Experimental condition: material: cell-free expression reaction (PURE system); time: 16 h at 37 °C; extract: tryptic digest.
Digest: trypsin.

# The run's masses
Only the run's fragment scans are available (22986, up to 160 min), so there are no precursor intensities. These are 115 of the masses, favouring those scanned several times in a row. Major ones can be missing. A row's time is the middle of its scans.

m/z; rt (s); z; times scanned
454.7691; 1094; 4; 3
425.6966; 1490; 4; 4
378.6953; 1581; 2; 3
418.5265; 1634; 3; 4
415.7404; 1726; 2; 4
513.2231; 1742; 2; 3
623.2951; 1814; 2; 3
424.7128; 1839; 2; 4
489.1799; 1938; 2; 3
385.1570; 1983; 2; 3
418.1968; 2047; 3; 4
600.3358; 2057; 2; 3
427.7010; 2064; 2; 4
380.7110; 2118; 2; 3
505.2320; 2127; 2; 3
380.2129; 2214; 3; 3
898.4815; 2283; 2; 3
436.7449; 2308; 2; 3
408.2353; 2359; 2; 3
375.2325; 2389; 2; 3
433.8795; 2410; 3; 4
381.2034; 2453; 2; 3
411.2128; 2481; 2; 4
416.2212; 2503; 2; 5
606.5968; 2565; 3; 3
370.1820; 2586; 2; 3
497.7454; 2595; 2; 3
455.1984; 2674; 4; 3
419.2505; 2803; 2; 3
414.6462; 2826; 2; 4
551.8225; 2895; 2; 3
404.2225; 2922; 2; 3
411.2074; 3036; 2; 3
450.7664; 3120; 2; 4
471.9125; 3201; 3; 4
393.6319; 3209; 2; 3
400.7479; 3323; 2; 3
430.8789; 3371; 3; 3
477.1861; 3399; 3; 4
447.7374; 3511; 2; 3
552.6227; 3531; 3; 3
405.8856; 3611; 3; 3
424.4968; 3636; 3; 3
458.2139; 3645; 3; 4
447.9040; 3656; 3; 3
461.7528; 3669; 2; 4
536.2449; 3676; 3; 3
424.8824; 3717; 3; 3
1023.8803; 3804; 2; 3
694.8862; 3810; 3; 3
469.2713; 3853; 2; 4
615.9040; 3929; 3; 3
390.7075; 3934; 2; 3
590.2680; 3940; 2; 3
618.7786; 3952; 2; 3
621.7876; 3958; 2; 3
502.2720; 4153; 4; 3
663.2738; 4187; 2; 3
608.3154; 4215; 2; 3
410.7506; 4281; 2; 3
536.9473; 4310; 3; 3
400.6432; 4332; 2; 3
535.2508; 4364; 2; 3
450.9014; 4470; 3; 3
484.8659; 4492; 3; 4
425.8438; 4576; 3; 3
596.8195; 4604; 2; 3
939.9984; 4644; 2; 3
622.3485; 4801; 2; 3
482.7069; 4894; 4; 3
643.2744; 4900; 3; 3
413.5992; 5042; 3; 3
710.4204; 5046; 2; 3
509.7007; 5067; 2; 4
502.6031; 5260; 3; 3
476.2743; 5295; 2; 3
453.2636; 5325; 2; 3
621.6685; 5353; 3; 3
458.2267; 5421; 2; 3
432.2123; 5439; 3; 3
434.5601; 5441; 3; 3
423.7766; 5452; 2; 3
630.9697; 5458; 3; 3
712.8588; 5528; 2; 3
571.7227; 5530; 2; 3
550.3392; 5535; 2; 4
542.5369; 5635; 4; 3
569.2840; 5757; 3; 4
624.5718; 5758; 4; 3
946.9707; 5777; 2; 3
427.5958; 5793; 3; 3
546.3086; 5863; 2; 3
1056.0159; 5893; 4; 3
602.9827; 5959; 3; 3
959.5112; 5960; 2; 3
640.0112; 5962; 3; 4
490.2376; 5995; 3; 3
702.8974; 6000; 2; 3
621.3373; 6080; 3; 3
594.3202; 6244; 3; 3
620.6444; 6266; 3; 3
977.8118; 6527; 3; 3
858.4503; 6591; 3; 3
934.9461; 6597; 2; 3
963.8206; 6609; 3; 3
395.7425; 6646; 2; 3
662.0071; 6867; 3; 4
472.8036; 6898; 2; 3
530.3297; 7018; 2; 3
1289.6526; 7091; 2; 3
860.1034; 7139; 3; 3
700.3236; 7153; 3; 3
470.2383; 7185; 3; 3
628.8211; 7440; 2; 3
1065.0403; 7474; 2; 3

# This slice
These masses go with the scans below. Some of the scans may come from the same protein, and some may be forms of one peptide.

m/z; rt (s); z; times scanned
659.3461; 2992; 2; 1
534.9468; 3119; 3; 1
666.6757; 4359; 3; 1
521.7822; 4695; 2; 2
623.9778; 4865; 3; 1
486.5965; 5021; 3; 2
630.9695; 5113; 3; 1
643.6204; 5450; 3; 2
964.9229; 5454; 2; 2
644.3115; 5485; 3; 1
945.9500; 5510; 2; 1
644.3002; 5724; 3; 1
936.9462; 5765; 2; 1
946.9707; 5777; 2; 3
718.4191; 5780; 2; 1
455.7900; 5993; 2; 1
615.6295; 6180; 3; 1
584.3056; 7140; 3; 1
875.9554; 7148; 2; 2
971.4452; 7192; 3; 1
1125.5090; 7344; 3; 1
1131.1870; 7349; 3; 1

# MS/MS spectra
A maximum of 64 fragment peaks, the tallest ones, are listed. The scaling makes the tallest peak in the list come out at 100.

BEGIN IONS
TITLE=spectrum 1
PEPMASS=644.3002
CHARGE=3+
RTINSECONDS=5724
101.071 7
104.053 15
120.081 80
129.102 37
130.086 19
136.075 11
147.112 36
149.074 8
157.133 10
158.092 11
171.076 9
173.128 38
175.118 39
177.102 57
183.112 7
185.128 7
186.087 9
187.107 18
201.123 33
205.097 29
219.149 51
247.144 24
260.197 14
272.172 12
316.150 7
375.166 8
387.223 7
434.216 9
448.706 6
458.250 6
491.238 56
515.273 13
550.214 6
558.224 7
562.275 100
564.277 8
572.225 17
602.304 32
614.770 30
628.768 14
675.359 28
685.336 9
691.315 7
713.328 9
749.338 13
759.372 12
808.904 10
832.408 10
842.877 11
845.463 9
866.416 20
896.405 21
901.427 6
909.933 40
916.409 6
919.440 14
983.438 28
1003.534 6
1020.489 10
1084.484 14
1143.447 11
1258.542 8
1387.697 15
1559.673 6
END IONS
Candidate: VFMQPASEGTGIIAGGAMR + a calcium ion in place of two protons (+37.947 Da) (site open)
Assignment confidence: fairly high, 90%
Fragment assignments: 101.071: Q immonium, 104.053: M immonium, 120.081: F immonium, 158.092: y1-NH3, 175.118: y1, 186.087: internal-AGG, 219.149: a2, 247.144: b2, 434.216: y4, 491.238: y5, 562.275: y6, 675.359: y7, 713.328: y15 2+, 842.877: y17 2+, 845.463: y9, 916.409: y18 2+, 1003.534: y11, 1143.447: b11

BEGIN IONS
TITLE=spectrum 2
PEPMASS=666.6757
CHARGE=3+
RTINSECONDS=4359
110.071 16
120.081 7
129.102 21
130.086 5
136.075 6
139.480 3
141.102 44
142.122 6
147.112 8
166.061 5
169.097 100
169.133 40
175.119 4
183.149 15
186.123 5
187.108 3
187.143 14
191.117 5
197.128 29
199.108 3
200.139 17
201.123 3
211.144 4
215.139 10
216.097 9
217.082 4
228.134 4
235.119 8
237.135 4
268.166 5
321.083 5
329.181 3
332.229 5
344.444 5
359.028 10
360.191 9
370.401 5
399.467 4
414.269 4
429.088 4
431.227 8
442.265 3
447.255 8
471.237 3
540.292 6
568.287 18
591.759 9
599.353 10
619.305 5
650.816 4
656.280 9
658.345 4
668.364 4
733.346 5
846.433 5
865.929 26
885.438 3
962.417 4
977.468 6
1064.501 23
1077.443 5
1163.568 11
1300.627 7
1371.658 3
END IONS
Candidate: APVPVYAHVSMINGDDGKK
Assignment confidence: high, 99%
Fragment assignments: 110.071: H immonium, 129.102: y1-H2O, 130.086: y1-NH3, 136.075: Y immonium, 141.102: a2, 147.112: y1, 169.097: b2, 169.133: internal-PV-CO, 186.123: internal-GK, 187.108: internal-VS, 197.128: internal-PV, 200.139: internal-IN-CO, 228.134: internal-IN, 237.135: internal-HV, 268.166: b3, 332.229: y3, 360.191: internal-PVY, 431.227: internal-PVYA, 447.255: y4, 471.237: internal-VYAH, 568.287: internal-PVYAH, 619.305: y6, 650.816: y12 2+, 733.346: y7, 846.433: y8, 865.929: y16 2+, 977.468: y9, 1064.501: y10, 1163.568: y11, 1300.627: y12, 1371.658: y13

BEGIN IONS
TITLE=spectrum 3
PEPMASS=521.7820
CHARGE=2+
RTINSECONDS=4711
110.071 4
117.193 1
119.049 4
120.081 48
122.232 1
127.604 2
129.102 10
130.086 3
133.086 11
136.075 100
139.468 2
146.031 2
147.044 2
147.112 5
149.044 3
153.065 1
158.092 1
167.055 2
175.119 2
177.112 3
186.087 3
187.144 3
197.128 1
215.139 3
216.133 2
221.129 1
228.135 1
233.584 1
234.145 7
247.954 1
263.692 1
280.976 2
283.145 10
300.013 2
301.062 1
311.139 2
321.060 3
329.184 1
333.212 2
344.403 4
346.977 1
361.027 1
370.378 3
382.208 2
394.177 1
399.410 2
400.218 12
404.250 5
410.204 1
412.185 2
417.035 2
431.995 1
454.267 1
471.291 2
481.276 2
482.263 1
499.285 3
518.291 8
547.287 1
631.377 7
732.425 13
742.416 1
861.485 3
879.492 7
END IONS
Candidate: YFTLNAVSK
Assignment confidence: high, 99%
Fragment assignments: 120.081: F immonium, 129.102: y1-H2O, 130.086: y1-NH3, 136.075: Y immonium, 147.112: y1, 158.092: internal-NA-CO, 186.087: internal-NA, 187.144: internal-TL-CO, 197.128: internal-TL-H2O, 215.139: internal-TL, 216.133: y2-H2O, 228.135: internal-LN, 234.145: y2, 283.145: a2, 311.139: b2, 329.184: internal-TLN, 333.212: y3, 394.177: b3-H2O, 400.218: internal-TLNA, 404.250: y4, 412.185: b3, 518.291: y5, 631.377: y6, 732.425: y7, 861.485: y8-H2O, 879.492: y8

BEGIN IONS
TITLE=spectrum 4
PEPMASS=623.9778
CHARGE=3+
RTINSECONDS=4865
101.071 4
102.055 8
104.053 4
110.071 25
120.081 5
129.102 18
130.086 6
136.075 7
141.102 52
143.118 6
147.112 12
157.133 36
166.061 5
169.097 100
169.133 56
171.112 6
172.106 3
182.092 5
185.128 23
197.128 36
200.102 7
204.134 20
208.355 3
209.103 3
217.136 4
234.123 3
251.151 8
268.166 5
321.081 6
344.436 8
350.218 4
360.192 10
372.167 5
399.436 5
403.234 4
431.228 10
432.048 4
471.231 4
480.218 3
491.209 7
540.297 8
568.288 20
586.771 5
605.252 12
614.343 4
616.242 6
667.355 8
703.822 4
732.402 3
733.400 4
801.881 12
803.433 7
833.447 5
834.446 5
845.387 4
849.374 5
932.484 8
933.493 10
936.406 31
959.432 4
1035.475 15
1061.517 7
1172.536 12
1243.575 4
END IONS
Relative to scan 2, the neutral mass is about 128.09 Da lighter. Shared peaks include that scan's b2, b3 and y1. Shifted by that mass: scan 2's y3 to 204.134 (y2 here), y6 to 491.209 (y5 here), y7 to 605.252 (y6 here), y9 to 849.374 (y8 here), y10 to 936.406 (y9 here).
Candidate: APVPVYAHVSMINGDDGK
Assignment confidence: high, 99%
Fragment assignments: 104.053: M immonium, 110.071: H immonium, 129.102: y1-H2O, 130.086: y1-NH3, 136.075: Y immonium, 141.102: a2, 147.112: y1, 169.097: b2, 169.133: internal-PV-CO, 197.128: internal-PV, 204.134: y2, 209.103: internal-AH, 268.166: b3, 360.192: internal-PVY, 372.167: internal-YAH, 431.228: internal-PVYA, 471.231: internal-VYAH, 491.209: y5, 568.288: internal-PVYAH, 586.771: y11 2+, 605.252: y6, 667.355: internal-PVYAHV, 703.822: y13 2+, 801.881: y15 2+, 849.374: y8, 936.406: y9, 1035.475: y10, 1172.536: y11, 1243.575: y12

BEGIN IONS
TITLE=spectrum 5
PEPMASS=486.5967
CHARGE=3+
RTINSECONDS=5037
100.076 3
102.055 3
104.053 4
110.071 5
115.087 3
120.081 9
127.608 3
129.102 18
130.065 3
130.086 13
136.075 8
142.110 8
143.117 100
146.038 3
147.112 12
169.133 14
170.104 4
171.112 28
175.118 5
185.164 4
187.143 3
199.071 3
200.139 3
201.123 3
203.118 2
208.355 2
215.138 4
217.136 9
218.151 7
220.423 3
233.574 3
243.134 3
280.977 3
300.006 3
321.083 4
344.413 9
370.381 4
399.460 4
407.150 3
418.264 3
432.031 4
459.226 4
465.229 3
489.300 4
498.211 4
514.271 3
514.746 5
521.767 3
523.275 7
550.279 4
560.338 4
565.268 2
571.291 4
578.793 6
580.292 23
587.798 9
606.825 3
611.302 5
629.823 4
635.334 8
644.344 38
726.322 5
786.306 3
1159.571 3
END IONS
Candidate: AVLEVAGVHNVLAK with a calcium ion in place of two protons (+37.947 Da) (unlocalised)
Assignment confidence: low, 40%
Next best: something unlisted (low, 60%)
Fragment assignments: 110.071: H immonium, 129.102: y1-H2O, 130.086: y1-NH3, 143.117: a2, 147.112: y1, 171.112: b2, 200.139: y2-H2O, 201.123: y2-NH3, 218.151: y2, 514.746: b10 2+, 578.793: y11-H2O 2+, 587.798: y11 2+, 635.334: y12-H2O 2+, 644.344: y12 2+

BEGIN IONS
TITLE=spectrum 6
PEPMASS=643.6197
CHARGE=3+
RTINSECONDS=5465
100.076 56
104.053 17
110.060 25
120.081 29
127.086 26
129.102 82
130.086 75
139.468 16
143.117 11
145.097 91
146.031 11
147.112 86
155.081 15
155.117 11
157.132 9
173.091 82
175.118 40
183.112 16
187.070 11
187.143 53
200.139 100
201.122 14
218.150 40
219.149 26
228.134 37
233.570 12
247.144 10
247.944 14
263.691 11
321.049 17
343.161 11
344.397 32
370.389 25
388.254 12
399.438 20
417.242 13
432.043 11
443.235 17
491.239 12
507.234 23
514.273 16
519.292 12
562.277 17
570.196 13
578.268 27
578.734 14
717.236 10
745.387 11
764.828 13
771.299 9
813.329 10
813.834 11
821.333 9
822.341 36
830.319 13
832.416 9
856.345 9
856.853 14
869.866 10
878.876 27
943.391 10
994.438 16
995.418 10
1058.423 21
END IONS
Candidate: ATIDGLENMNSPEMVAAK with a calcium ion in place of two protons (+37.947 Da); the site is not settled
Assignment confidence: fairly high, 90%
Fragment assignments: 104.053: M immonium, 129.102: y1-H2O, 130.086: y1-NH3, 145.097: y3 2+, 147.112: y1, 155.081: b2-H2O, 173.091: b2, 200.139: y2-H2O, 201.122: y2-NH3, 218.150: y2, 388.254: y4, 519.292: y5, 745.387: y7, 764.828: y14 2+, 813.329: y15-H2O 2+, 813.834: y15-H2O 2+ isotope, 822.341: y15 2+, 832.416: y8, 869.866: y16-H2O 2+, 878.876: y16 2+

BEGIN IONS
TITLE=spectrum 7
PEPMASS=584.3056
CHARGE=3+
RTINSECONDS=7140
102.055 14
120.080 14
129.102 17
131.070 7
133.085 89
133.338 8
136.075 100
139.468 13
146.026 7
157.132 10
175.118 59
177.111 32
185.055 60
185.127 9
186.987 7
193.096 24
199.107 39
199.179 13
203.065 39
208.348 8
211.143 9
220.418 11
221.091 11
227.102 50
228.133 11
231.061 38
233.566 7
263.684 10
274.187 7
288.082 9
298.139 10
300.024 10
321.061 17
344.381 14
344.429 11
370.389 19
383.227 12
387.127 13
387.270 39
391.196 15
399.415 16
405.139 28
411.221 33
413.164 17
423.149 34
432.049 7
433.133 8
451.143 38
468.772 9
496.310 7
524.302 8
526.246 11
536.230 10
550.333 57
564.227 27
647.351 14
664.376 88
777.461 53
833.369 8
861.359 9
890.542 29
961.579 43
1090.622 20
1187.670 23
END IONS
Candidate: DDGYLPEALLNYLVR
Assignment confidence: high, 99%
Fragment assignments: 102.055: E immonium, 136.075: Y immonium, 157.132: internal-AL-CO, 175.118: y1, 185.127: internal-AL, 193.096: internal-GY-CO, 199.107: internal-PE-CO, 203.065: a2, 211.143: internal-LP, 221.091: internal-GY, 227.102: internal-PE, 228.133: internal-LN, 231.061: b2, 274.187: y2, 288.082: b3, 298.139: internal-PEA, 387.270: y3, 391.196: internal-LNY, 411.221: internal-LPEA, 423.149: a4, 433.133: b4-H2O, 451.143: b4, 524.302: internal-PEALL, 536.230: a5, 550.333: y4, 564.227: b5, 647.351: y5-NH3, 664.376: y5, 777.461: y6, 833.369: a8, 861.359: b8, 890.542: y7, 961.579: y8, 1090.622: y9, 1187.670: y10

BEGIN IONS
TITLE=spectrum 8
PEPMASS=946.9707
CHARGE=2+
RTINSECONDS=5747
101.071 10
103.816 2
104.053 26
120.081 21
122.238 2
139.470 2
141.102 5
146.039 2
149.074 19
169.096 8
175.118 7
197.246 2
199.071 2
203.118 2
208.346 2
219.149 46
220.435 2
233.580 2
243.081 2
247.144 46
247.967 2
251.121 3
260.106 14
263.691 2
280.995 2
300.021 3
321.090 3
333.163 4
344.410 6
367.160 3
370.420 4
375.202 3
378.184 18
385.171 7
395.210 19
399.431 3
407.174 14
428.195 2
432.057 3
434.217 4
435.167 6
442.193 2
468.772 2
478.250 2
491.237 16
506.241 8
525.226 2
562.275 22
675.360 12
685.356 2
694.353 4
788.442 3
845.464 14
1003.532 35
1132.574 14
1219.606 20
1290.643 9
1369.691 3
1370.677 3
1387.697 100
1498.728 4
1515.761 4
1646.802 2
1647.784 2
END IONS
Relative to scan 1, this peptide measures about 37.95 Da lighter. Recurring here: scan 1's b2, y1, y4, y5, y6, y7, y9 and y11. Moved by the same mass, divided by the ion's charge: that scan's y15 2+ to 694.353.
Candidate: VFMQPASEGTGIIAGGAMR
Assignment confidence: high, 99%
Fragment assignments: 101.071: Q immonium, 104.053: M immonium, 120.081: F immonium, 141.102: internal-PA-CO, 169.096: internal-PA, 175.118: y1, 219.149: a2, 247.144: b2, 260.106: internal-MQ, 378.184: b3, 385.171: internal-PASE, 407.174: internal-FMQ, 428.195: internal-MQPA, 434.217: y4, 442.193: internal-PASEG, 478.250: a4, 491.237: y5, 506.241: b4, 562.275: y6, 675.360: y7, 694.353: y15 2+, 788.442: y8, 845.464: y9, 1003.532: y11, 1132.574: y12, 1219.606: y13, 1290.643: y14, 1369.691: y15-H2O, 1370.677: y15-NH3, 1387.697: y15, 1498.728: b16-H2O, 1515.761: y16, 1646.802: y17

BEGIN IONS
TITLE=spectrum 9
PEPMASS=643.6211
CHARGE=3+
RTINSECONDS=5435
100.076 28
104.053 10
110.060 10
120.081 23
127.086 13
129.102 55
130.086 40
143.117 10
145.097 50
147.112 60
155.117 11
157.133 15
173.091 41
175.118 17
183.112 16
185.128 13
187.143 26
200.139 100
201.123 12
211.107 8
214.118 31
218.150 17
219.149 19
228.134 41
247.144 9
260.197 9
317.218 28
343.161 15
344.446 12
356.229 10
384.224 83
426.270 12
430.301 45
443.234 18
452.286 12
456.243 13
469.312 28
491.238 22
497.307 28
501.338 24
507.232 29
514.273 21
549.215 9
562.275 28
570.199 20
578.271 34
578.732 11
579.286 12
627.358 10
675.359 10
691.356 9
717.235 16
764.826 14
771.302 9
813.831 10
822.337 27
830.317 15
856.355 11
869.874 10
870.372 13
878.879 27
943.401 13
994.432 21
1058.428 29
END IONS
Candidate: ATIDGLENMNSPEMVAAK + a potassium ion in place of a proton (+37.956 Da) (site open)
Assignment confidence: low, 40%
Next best: something unlisted (low, 60%)
Fragment assignments: 104.053: M immonium, 129.102: y1-H2O, 130.086: y1-NH3, 145.097: y3 2+, 147.112: y1, 173.091: b2, 200.139: y2-H2O, 201.123: y2-NH3, 218.150: y2, 764.826: y14 2+, 813.831: y15-NH3 2+, 822.337: y15 2+, 869.874: y16-H2O 2+, 870.372: y16-NH3 2+, 878.879: y16 2+

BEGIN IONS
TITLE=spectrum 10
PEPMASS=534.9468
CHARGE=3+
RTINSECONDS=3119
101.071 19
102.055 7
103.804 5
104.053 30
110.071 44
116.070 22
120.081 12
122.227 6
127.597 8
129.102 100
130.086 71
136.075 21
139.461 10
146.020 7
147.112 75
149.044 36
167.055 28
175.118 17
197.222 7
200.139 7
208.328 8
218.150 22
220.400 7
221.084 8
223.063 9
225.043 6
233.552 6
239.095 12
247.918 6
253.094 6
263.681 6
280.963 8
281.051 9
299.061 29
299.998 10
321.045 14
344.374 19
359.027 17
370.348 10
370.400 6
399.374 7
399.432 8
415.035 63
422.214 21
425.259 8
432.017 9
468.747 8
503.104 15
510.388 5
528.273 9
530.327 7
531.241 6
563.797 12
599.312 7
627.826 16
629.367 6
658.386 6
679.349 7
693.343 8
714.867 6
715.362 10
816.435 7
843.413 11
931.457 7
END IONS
Candidate: ERLEALREEQMAK
Assignment confidence: high, 99%
Fragment assignments: 101.071: Q immonium, 102.055: a1, 104.053: M immonium, 129.102: y1-H2O, 130.086: y1-NH3, 147.112: y1, 200.139: y2-H2O, 218.150: y2, 528.273: b4, 563.797: b9 2+, 599.312: b5, 627.826: b10 2+, 693.343: b11 2+

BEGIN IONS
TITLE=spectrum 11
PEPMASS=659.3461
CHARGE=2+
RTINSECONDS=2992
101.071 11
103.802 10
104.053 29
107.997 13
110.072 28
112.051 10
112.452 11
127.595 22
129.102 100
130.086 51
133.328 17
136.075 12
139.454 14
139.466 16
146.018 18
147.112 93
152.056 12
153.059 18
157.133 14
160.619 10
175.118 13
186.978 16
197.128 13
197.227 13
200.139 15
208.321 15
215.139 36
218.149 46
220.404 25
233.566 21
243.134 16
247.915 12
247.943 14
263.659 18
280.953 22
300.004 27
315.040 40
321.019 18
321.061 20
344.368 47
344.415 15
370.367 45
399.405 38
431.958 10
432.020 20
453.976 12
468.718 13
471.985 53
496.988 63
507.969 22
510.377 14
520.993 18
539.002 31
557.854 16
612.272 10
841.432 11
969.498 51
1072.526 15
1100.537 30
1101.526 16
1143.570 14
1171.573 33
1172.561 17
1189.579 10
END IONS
Relative to scan 10, the neutral mass is about 285.14 Da lighter. Shared peaks include that scan's y1 and y2. Moved by the same mass: scan 10's b4 to 243.134 (b2 here).
Candidate: LEALREEQMAK
Assignment confidence: high, 99%
Fragment assignments: 101.071: Q immonium, 104.053: M immonium, 129.102: y1-H2O, 130.086: y1-NH3, 147.112: y1, 200.139: y2-H2O, 215.139: a2, 218.149: y2, 243.134: b2, 841.432: b7, 969.498: b8, 1100.537: b9, 1171.573: b10

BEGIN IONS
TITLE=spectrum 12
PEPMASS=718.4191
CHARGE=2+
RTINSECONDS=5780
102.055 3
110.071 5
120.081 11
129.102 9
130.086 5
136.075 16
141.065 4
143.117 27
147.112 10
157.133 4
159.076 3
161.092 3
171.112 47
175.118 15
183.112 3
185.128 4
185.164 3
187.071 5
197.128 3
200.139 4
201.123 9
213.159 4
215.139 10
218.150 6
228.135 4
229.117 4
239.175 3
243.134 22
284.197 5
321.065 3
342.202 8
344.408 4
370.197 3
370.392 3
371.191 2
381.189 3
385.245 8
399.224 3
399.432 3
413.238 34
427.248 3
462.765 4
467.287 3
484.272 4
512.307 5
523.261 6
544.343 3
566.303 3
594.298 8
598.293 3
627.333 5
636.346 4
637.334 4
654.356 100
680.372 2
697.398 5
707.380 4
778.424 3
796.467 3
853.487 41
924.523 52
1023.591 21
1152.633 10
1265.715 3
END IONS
Candidate: AVLEVAGVH[Oxidation]NVLAK
Assignment confidence: fairly high, 90%
Fragment assignments: 102.055: E immonium, 110.071: H immonium, 129.102: y1-H2O, 130.086: y1-NH3, 143.117: a2, 147.112: y1, 157.133: internal-LA-CO, 171.112: b2, 185.128: internal-LA, 185.164: internal-VL-CO, 200.139: y2-H2O, 201.123: y2-NH3, 213.159: internal-VL, 215.139: internal-LE-CO, 218.150: y2, 228.135: internal-VAG, 229.117: internal-EV, 243.134: internal-LE, 284.197: b3, 342.202: internal-VLE, 381.189: internal-AGVH[Oxidation], 385.245: a4, 413.238: b4, 427.248: y8 2+, 462.765: y9 2+, 512.307: b5, 544.343: y5, 680.372: y6-NH3, 697.398: y6, 796.467: y7, 853.487: y8, 924.523: y9, 1023.591: y10, 1152.633: y11, 1265.715: y12

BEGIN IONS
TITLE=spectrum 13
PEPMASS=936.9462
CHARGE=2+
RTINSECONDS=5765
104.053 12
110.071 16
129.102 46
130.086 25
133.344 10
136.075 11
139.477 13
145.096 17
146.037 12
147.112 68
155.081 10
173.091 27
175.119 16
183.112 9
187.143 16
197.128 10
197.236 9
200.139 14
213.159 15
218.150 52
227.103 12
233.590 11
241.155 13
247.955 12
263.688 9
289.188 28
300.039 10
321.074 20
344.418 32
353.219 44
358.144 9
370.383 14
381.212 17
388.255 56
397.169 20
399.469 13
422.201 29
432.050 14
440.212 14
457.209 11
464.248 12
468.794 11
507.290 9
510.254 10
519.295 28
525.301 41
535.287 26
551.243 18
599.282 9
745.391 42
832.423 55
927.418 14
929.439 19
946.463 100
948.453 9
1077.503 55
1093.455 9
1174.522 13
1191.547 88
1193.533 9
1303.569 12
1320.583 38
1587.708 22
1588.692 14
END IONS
Compared with scan 6, the neutral mass is about 55.96 Da lighter. The peaks in common include that scan's b2, y1, y2, y4, y5, y7 and y8.
Candidate: ATID[Dehydrated]GLENMNSPEMVAAK
Assignment confidence: fairly high, 85%
Next best: something unlisted (very low, 15%)
Fragment assignments: 104.053: M immonium, 129.102: y1-H2O, 130.086: y1-NH3, 145.096: a2, 147.112: y1, 155.081: b2-H2O, 173.091: b2, 200.139: y2-H2O, 218.150: y2, 227.103: internal-PE, 289.188: y3, 358.144: internal-PEM, 381.212: internal-ID[Dehydrated]GL, 388.255: y4, 397.169: internal-D[Dehydrated]GLE, 422.201: b5-H2O, 440.212: b5, 457.209: internal-PEMV, 519.295: y5, 535.287: b6-H2O, 599.282: internal-PEMVAA, 745.391: y7, 832.423: y8, 927.418: b9, 929.439: y9-NH3, 946.463: y9, 1077.503: y10, 1174.522: y11-NH3, 1191.547: y11, 1303.569: y12-NH3, 1320.583: y12, 1587.708: y15

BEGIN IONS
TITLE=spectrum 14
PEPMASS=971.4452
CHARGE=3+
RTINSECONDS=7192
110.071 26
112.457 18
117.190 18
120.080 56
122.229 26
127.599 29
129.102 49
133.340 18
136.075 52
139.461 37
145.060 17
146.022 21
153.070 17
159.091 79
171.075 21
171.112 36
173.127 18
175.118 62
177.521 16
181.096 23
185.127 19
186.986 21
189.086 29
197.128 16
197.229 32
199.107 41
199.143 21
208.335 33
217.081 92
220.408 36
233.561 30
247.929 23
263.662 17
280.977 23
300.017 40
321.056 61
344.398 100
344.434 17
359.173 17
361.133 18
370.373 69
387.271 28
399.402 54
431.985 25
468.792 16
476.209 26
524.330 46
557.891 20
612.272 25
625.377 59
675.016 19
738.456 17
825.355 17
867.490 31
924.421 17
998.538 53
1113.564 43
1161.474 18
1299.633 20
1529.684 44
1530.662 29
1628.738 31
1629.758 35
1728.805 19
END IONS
Candidate: TDGSPTYNFCVVVDDWDMEITHVIR
Assignment confidence: high, 99%
Fragment assignments: 110.071: H immonium, 120.080: F immonium, 136.075: Y immonium, 159.091: W immonium, 175.118: y1, 189.086: a2, 217.081: b2, 361.133: b4, 387.271: y3, 476.209: internal-PTYN, 524.330: y4, 625.377: y5, 738.456: y6, 867.490: y7, 998.538: y8, 1113.564: y9, 1299.633: y10, 1529.684: y12, 1628.738: y13

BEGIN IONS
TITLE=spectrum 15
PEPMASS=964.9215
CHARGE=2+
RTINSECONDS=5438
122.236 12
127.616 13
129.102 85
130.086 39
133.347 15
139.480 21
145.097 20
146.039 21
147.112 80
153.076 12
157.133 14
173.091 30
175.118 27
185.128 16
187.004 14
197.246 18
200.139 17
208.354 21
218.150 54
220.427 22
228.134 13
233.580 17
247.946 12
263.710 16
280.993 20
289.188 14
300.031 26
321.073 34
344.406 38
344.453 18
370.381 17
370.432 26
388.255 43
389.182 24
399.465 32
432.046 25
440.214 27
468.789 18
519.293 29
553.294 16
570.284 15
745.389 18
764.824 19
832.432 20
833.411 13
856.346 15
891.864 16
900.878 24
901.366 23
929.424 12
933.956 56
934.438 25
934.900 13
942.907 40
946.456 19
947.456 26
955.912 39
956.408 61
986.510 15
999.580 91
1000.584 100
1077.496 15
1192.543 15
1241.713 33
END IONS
Same neutral mass as scan 6, at another charge and at about the same time. Recurring here: scan 6's b2, y1, y2, y4, y5, y7, y8 and y14 2+.
Candidate: ATIDGLENMNSPEMVAAK with a calcium ion in place of two protons (+37.947 Da); the site is not settled
Assignment confidence: fairly high, 90%
Fragment assignments: 129.102: y1-H2O, 130.086: y1-NH3, 145.097: a2, 147.112: y1, 173.091: b2, 200.139: y2-H2O, 218.150: y2, 289.188: y3, 388.255: y4, 440.214: b5-H2O, 519.293: y5, 553.294: b6-H2O, 745.389: y7, 764.824: y14 2+, 832.432: y8, 929.424: y9-NH3, 946.456: y9, 955.912: precursor-H2O 2+, 956.408: precursor-NH3 2+, 1077.496: y10

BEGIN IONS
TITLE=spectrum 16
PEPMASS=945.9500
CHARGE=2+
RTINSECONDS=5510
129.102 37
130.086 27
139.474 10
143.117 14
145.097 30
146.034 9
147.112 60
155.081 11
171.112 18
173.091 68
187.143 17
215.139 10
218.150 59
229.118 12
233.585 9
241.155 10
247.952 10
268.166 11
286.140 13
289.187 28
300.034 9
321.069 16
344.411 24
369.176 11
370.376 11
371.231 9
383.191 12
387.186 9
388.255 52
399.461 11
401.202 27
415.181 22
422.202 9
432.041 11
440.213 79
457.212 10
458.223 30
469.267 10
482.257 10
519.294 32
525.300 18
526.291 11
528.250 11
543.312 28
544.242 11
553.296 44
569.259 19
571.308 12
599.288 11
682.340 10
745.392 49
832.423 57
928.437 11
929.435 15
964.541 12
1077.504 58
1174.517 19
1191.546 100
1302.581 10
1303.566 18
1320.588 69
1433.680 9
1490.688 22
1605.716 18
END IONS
Relative to scan 13, the neutral mass is about 18.01 Da heavier. The peaks in common include that scan's y3, y4, y5, y7, y8, y10, y11 and y12. Shifted by that mass: scan 13's b5 to 458.223, y15 to 1605.716.
Candidate: ATIDGLENMNSPEMVAAK
Assignment confidence: high, 99%
Fragment assignments: 129.102: y1-H2O, 130.086: y1-NH3, 143.117: internal-GL-CO, 145.097: a2, 147.112: y1, 155.081: b2-H2O, 171.112: internal-GL, 173.091: b2, 187.143: internal-TI-CO, 215.139: internal-TI, 218.150: y2, 229.118: internal-ID, 268.166: b3-H2O, 286.140: internal-IDG, 289.187: y3, 371.231: y4-NH3, 383.191: b4-H2O, 387.186: internal-TIDG, 388.255: y4, 401.202: b4, 415.181: internal-DGLE, 440.213: b5-H2O, 457.212: internal-PEMV, 458.223: b5, 519.294: y5, 528.250: internal-PEMVA, 543.312: a6, 553.296: b6-H2O, 571.308: b6, 599.288: internal-PEMVAA, 682.340: b7-H2O, 745.392: y7, 832.423: y8, 929.435: y9-NH3, 1077.504: y10, 1174.517: y11-NH3, 1191.546: y11, 1302.581: y12-H2O, 1303.566: y12-NH3, 1320.588: y12, 1433.680: y13, 1490.688: y14, 1605.716: y15

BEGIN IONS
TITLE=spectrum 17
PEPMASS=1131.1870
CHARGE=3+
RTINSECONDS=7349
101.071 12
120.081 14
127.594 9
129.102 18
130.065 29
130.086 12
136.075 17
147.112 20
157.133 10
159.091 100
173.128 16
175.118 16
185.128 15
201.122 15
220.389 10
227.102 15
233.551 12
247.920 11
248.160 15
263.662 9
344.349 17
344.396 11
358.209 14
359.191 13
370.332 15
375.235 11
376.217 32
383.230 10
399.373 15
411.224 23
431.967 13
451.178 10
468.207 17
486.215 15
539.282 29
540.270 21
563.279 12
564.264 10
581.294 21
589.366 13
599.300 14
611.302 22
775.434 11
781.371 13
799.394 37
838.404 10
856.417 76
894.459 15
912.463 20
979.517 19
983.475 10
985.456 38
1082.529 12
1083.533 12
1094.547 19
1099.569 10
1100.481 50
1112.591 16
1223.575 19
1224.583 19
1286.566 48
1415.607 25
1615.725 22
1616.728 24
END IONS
Candidate: STPEAIEAIMDGM[Oxidation]NWLSLEWDEGPYYQTK picked at isotope +1
Assignment confidence: very low, 35%
Next best: STPEAIEAIM[Oxidation]DGMNWLSLEWDEGPYYQTK picked at isotope +1 (very low, 30%); STPEAIEAIMDGMNW[Oxidation]LSLEWDEGPYYQTK picked at isotope +1 (very low, 20%); something unlisted (very low, 15%)
Fragment assignments for the leading candidate: 101.071: Q immonium, 129.102: y1-H2O, 130.086: y1-NH3, 136.075: Y immonium, 147.112: y1, 157.133: internal-AI-CO, 159.091: W immonium, 173.128: internal-LS-CO, 185.128: internal-AI, 201.122: internal-LS, 227.102: internal-PE, 248.160: y2, 358.209: y3-H2O, 359.191: y3-NH3, 376.217: y3, 411.224: internal-PEAI, 468.207: b5-H2O, 486.215: b5, 539.282: y4, 581.294: b6-H2O, 599.300: b6, 611.302: internal-PEAIEA, 781.371: b8-H2O, 838.404: y7-H2O, 856.417: y7, 894.459: b9-H2O, 912.463: b9, 985.456: y8, 1100.481: y9, 1286.566: y10, 1415.607: y11, 1615.725: y13, 1616.728: y13 isotope

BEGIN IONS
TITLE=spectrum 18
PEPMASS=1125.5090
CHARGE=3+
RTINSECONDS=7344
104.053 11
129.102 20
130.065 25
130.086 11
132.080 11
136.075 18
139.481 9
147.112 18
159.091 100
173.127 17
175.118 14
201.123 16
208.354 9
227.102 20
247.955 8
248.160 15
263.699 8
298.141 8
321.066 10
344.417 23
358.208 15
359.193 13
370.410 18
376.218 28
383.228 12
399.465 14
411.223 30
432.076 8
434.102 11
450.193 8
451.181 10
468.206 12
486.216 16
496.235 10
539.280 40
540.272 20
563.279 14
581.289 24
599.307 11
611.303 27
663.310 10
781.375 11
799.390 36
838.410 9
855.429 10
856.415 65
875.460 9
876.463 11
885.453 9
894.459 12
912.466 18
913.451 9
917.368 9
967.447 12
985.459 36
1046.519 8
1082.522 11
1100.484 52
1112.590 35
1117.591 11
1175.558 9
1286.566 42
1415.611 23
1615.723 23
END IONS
Candidate: STPEAIEAIMDGMNWLSLEWDEGPYYQTK
Assignment confidence: high, 98%
Fragment assignments: 104.053: M immonium, 129.102: y1-H2O, 130.086: y1-NH3, 136.075: Y immonium, 147.112: y1, 159.091: W immonium, 173.127: internal-LS-CO, 201.123: internal-LS, 227.102: internal-PE, 248.160: y2, 298.141: internal-PEA, 358.208: y3-H2O, 359.193: y3-NH3, 376.218: y3, 411.223: internal-PEAI, 468.206: b5-H2O, 486.216: b5, 539.280: y4, 581.289: b6-H2O, 599.307: b6, 611.303: internal-PEAIEA, 781.375: b8-H2O, 799.390: b8, 838.410: y7-H2O, 856.415: y7, 894.459: b9-H2O, 912.466: b9, 967.447: y8-H2O, 985.459: y8, 1100.484: y9, 1286.566: y10, 1415.611: y11, 1615.723: y13

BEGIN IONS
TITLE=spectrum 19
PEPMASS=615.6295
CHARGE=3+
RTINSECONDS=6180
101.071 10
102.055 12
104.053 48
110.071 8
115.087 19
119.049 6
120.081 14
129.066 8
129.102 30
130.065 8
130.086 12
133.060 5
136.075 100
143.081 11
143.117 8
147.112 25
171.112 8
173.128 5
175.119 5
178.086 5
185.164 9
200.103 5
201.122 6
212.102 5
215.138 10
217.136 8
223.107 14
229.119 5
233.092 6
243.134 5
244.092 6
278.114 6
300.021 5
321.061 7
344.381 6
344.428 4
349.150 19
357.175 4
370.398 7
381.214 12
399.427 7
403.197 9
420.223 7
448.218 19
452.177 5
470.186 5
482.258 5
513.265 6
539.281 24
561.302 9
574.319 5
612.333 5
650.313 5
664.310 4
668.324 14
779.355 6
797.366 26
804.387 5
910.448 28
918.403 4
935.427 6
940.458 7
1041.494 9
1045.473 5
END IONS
Candidate: YNAVIDQMLEEGTAYK
Assignment confidence: high, 99%
Fragment assignments: 101.071: Q immonium, 102.055: E immonium, 104.053: M immonium, 129.102: y1-H2O, 130.086: y1-NH3, 136.075: Y immonium, 143.117: internal-AV-CO, 147.112: y1, 171.112: internal-AV, 201.122: internal-ID-CO, 215.138: internal-LE-CO, 229.119: internal-ID, 243.134: internal-LE, 244.092: internal-DQ, 278.114: b2, 349.150: b3, 357.175: internal-IDQ, 381.214: y3, 420.223: a4, 448.218: b4, 482.258: y4, 539.281: y5, 561.302: b5, 650.313: y6-H2O, 668.324: y6, 779.355: y7-H2O, 797.366: y7, 804.387: b7, 910.448: y8, 918.403: b8-NH3, 935.427: b8, 1041.494: y9

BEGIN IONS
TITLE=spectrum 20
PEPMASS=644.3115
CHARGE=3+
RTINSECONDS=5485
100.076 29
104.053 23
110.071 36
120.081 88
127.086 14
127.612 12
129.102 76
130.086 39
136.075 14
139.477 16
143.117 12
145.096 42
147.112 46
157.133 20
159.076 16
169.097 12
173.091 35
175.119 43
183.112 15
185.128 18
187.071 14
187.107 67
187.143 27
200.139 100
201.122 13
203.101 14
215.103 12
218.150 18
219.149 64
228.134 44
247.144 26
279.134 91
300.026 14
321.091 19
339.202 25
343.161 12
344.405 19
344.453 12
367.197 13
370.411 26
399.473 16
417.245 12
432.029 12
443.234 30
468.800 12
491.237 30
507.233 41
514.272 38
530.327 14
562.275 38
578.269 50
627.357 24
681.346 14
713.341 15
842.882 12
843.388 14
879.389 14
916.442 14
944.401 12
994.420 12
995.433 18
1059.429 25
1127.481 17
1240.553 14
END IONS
Candidate: VFMQPASEGTGIIAGGAM[Oxidation]R + a sodium ion in place of a proton (+21.982 Da) (site open)
Assignment confidence: low, 40%
Next best: something unlisted (low, 60%)
Fragment assignments: 104.053: M immonium, 120.081: F immonium, 175.119: y1, 219.149: a2, 247.144: b2, 443.234: y5-CH4SO, 507.233: y5, 514.272: y6-CH4SO, 578.269: y6, 627.357: y7-CH4SO, 681.346: y15-CH4SO 2+, 713.341: y15 2+, 842.882: y17 2+, 843.388: y17 2+ isotope, 1127.481: b11, 1240.553: b12

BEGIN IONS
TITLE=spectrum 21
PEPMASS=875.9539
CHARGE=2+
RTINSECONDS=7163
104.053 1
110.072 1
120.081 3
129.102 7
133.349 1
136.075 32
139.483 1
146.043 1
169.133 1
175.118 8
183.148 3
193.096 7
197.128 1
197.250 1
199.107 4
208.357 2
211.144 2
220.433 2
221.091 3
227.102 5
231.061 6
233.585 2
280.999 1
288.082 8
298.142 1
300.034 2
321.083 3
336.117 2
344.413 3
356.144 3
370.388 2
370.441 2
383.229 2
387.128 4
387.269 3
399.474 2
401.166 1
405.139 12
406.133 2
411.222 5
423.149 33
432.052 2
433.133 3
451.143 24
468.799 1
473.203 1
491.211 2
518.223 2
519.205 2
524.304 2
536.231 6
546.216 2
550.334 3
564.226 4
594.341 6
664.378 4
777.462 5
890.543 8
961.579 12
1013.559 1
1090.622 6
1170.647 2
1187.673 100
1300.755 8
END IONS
The same neutral mass as scan 7, in a different charge state and at about the same time. Recurring here: that scan's y3, y4, y5, y6, y7, y8, y9 and y10.
Candidate: DDGYLPEALLNYLVR
Assignment confidence: high, 99%
Fragment assignments: 136.075: Y immonium, 175.118: y1, 183.148: internal-LP-CO, 193.096: internal-GY-CO, 199.107: internal-PE-CO, 211.144: internal-LP, 221.091: internal-GY, 227.102: internal-PE, 231.061: b2, 288.082: b3, 336.117: internal-DGY, 387.269: y3, 411.222: internal-LPEA, 423.149: a4, 433.133: b4-H2O, 451.143: b4, 524.304: internal-PEALL, 536.231: a5, 546.216: b5-H2O, 550.334: y4, 564.226: b5, 594.341: y10 2+, 664.378: y5, 777.462: y6, 890.543: y7, 961.579: y8, 1090.622: y9, 1170.647: y10-NH3, 1187.673: y10, 1300.755: y11

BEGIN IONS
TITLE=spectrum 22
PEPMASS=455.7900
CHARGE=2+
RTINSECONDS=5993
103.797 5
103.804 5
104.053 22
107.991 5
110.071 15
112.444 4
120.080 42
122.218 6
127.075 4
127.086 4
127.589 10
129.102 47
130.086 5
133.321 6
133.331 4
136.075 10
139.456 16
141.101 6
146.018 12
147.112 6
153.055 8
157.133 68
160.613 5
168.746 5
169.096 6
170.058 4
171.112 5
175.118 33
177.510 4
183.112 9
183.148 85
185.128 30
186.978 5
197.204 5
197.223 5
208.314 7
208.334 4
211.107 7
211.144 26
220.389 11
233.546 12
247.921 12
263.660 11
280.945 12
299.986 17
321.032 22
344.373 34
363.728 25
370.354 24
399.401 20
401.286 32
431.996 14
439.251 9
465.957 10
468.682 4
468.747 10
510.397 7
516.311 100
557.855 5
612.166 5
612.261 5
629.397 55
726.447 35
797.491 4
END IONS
Candidate: LAPLDLIR
Assignment confidence: high, 99%
Fragment assignments: 157.133: a2, 175.118: y1, 185.128: b2, 363.728: y6 2+, 401.286: y3, 439.251: internal-PLDL, 516.311: y4, 629.397: y5, 726.447: y6, 797.491: y7

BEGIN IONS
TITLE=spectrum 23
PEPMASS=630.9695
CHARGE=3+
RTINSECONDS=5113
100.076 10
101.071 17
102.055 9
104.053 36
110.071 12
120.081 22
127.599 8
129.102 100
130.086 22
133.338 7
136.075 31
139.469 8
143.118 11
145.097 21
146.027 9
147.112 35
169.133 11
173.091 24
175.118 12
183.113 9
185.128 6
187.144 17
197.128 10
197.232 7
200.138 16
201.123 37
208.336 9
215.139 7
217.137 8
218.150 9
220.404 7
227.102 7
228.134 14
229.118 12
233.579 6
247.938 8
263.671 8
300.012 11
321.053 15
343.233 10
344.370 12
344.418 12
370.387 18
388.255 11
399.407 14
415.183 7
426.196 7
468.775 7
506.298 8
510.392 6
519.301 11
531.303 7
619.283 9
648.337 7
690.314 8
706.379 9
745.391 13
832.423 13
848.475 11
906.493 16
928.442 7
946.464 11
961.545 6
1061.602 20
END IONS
The same neutral mass as scan 16, at another charge, but 7 min earlier. Shared peaks include scan 16's b2, y1, y2, y4, y7 and y8.
Candidate: ATIDGLENMNSPEMVAAK
Assignment confidence: high, 99%
Fragment assignments: 102.055: E immonium, 104.053: M immonium, 129.102: y1-H2O, 130.086: y1-NH3, 145.097: y3 2+, 147.112: y1, 173.091: b2, 200.138: y2-H2O, 201.123: y2-NH3, 218.150: y2, 388.255: y4, 415.183: internal-DGLE, 648.337: y6, 745.391: y7, 832.423: y8, 946.464: y9

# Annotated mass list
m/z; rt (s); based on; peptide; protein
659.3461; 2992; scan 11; LEALREEQMAK; gltX
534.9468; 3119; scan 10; ERLEALREEQMAK; gltX
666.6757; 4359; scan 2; APVPVYAHVSMINGDDGKK; gltX
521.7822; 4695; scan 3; YFTLNAVSK; gltX
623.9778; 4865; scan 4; APVPVYAHVSMINGDDGK; gltX
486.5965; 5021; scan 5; AVLEVAGVHNVLAK and a calcium ion in place of two protons (+37.947 Da), position not fixed by the fragments (only a guess); rpsE, if the peptide is right
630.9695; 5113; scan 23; ATIDGLENMNSPEMVAAK; rpsE
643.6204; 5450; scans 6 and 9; ATIDGLENMNSPEMVAAK + a calcium ion in place of two protons (+37.947 Da) (site open); rpsE
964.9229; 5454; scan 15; ATIDGLENMNSPEMVAAK and a calcium ion in place of two protons (+37.947 Da), position not fixed by the fragments; rpsE
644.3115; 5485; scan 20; VFMQPASEGTGIIAGGAM[Oxidation]R and a sodium ion in place of a proton (+21.982 Da), position not fixed by the fragments (only a guess); rpsE, if the peptide is right
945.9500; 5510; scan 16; ATIDGLENMNSPEMVAAK; rpsE
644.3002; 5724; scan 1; VFMQPASEGTGIIAGGAMR and a calcium ion in place of two protons (+37.947 Da), position not fixed by the fragments; rpsE
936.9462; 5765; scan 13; ATID[Dehydrated]GLENMNSPEMVAAK; rpsE
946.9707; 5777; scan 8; VFMQPASEGTGIIAGGAMR; rpsE
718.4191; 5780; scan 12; AVLEVAGVH[Oxidation]NVLAK; rpsE
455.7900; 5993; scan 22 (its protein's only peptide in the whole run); LAPLDLIR; ydfZ (rests on one peptide)
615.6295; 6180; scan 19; YNAVIDQMLEEGTAYK; gltX
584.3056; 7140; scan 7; DDGYLPEALLNYLVR; gltX
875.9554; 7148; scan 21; DDGYLPEALLNYLVR; gltX
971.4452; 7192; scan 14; TDGSPTYNFCVVVDDWDMEITHVIR; gltX
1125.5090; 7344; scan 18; STPEAIEAIMDGMNWLSLEWDEGPYYQTK; gltX
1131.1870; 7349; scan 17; STPEAIEAIMDGM[Oxidation]NWLSLEWDEGPYYQTK picked at isotope +1 (site uncertain); gltX

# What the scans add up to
- Scans 1, 6, 8, 12, 13, 15, 16 and 23: 3 peptides of Small ribosomal subunit protein uS5 (rpsE, P0A7W3, Escherichia coli). These scans cover residues 94-126 and 139-156 of its 167 residues. Scans 5, 9 and 20 may belong here too.
- Scans 2, 3, 4, 7, 10, 11, 14, 17, 18, 19 and 21: 9 peptides of Glutamate--tRNA ligase (gltX, P04805, Escherichia coli). These scans cover residues 49-77, 82-97, 103-115, 175-199, 219-237, 252-266 and 285-293 of its 471 residues.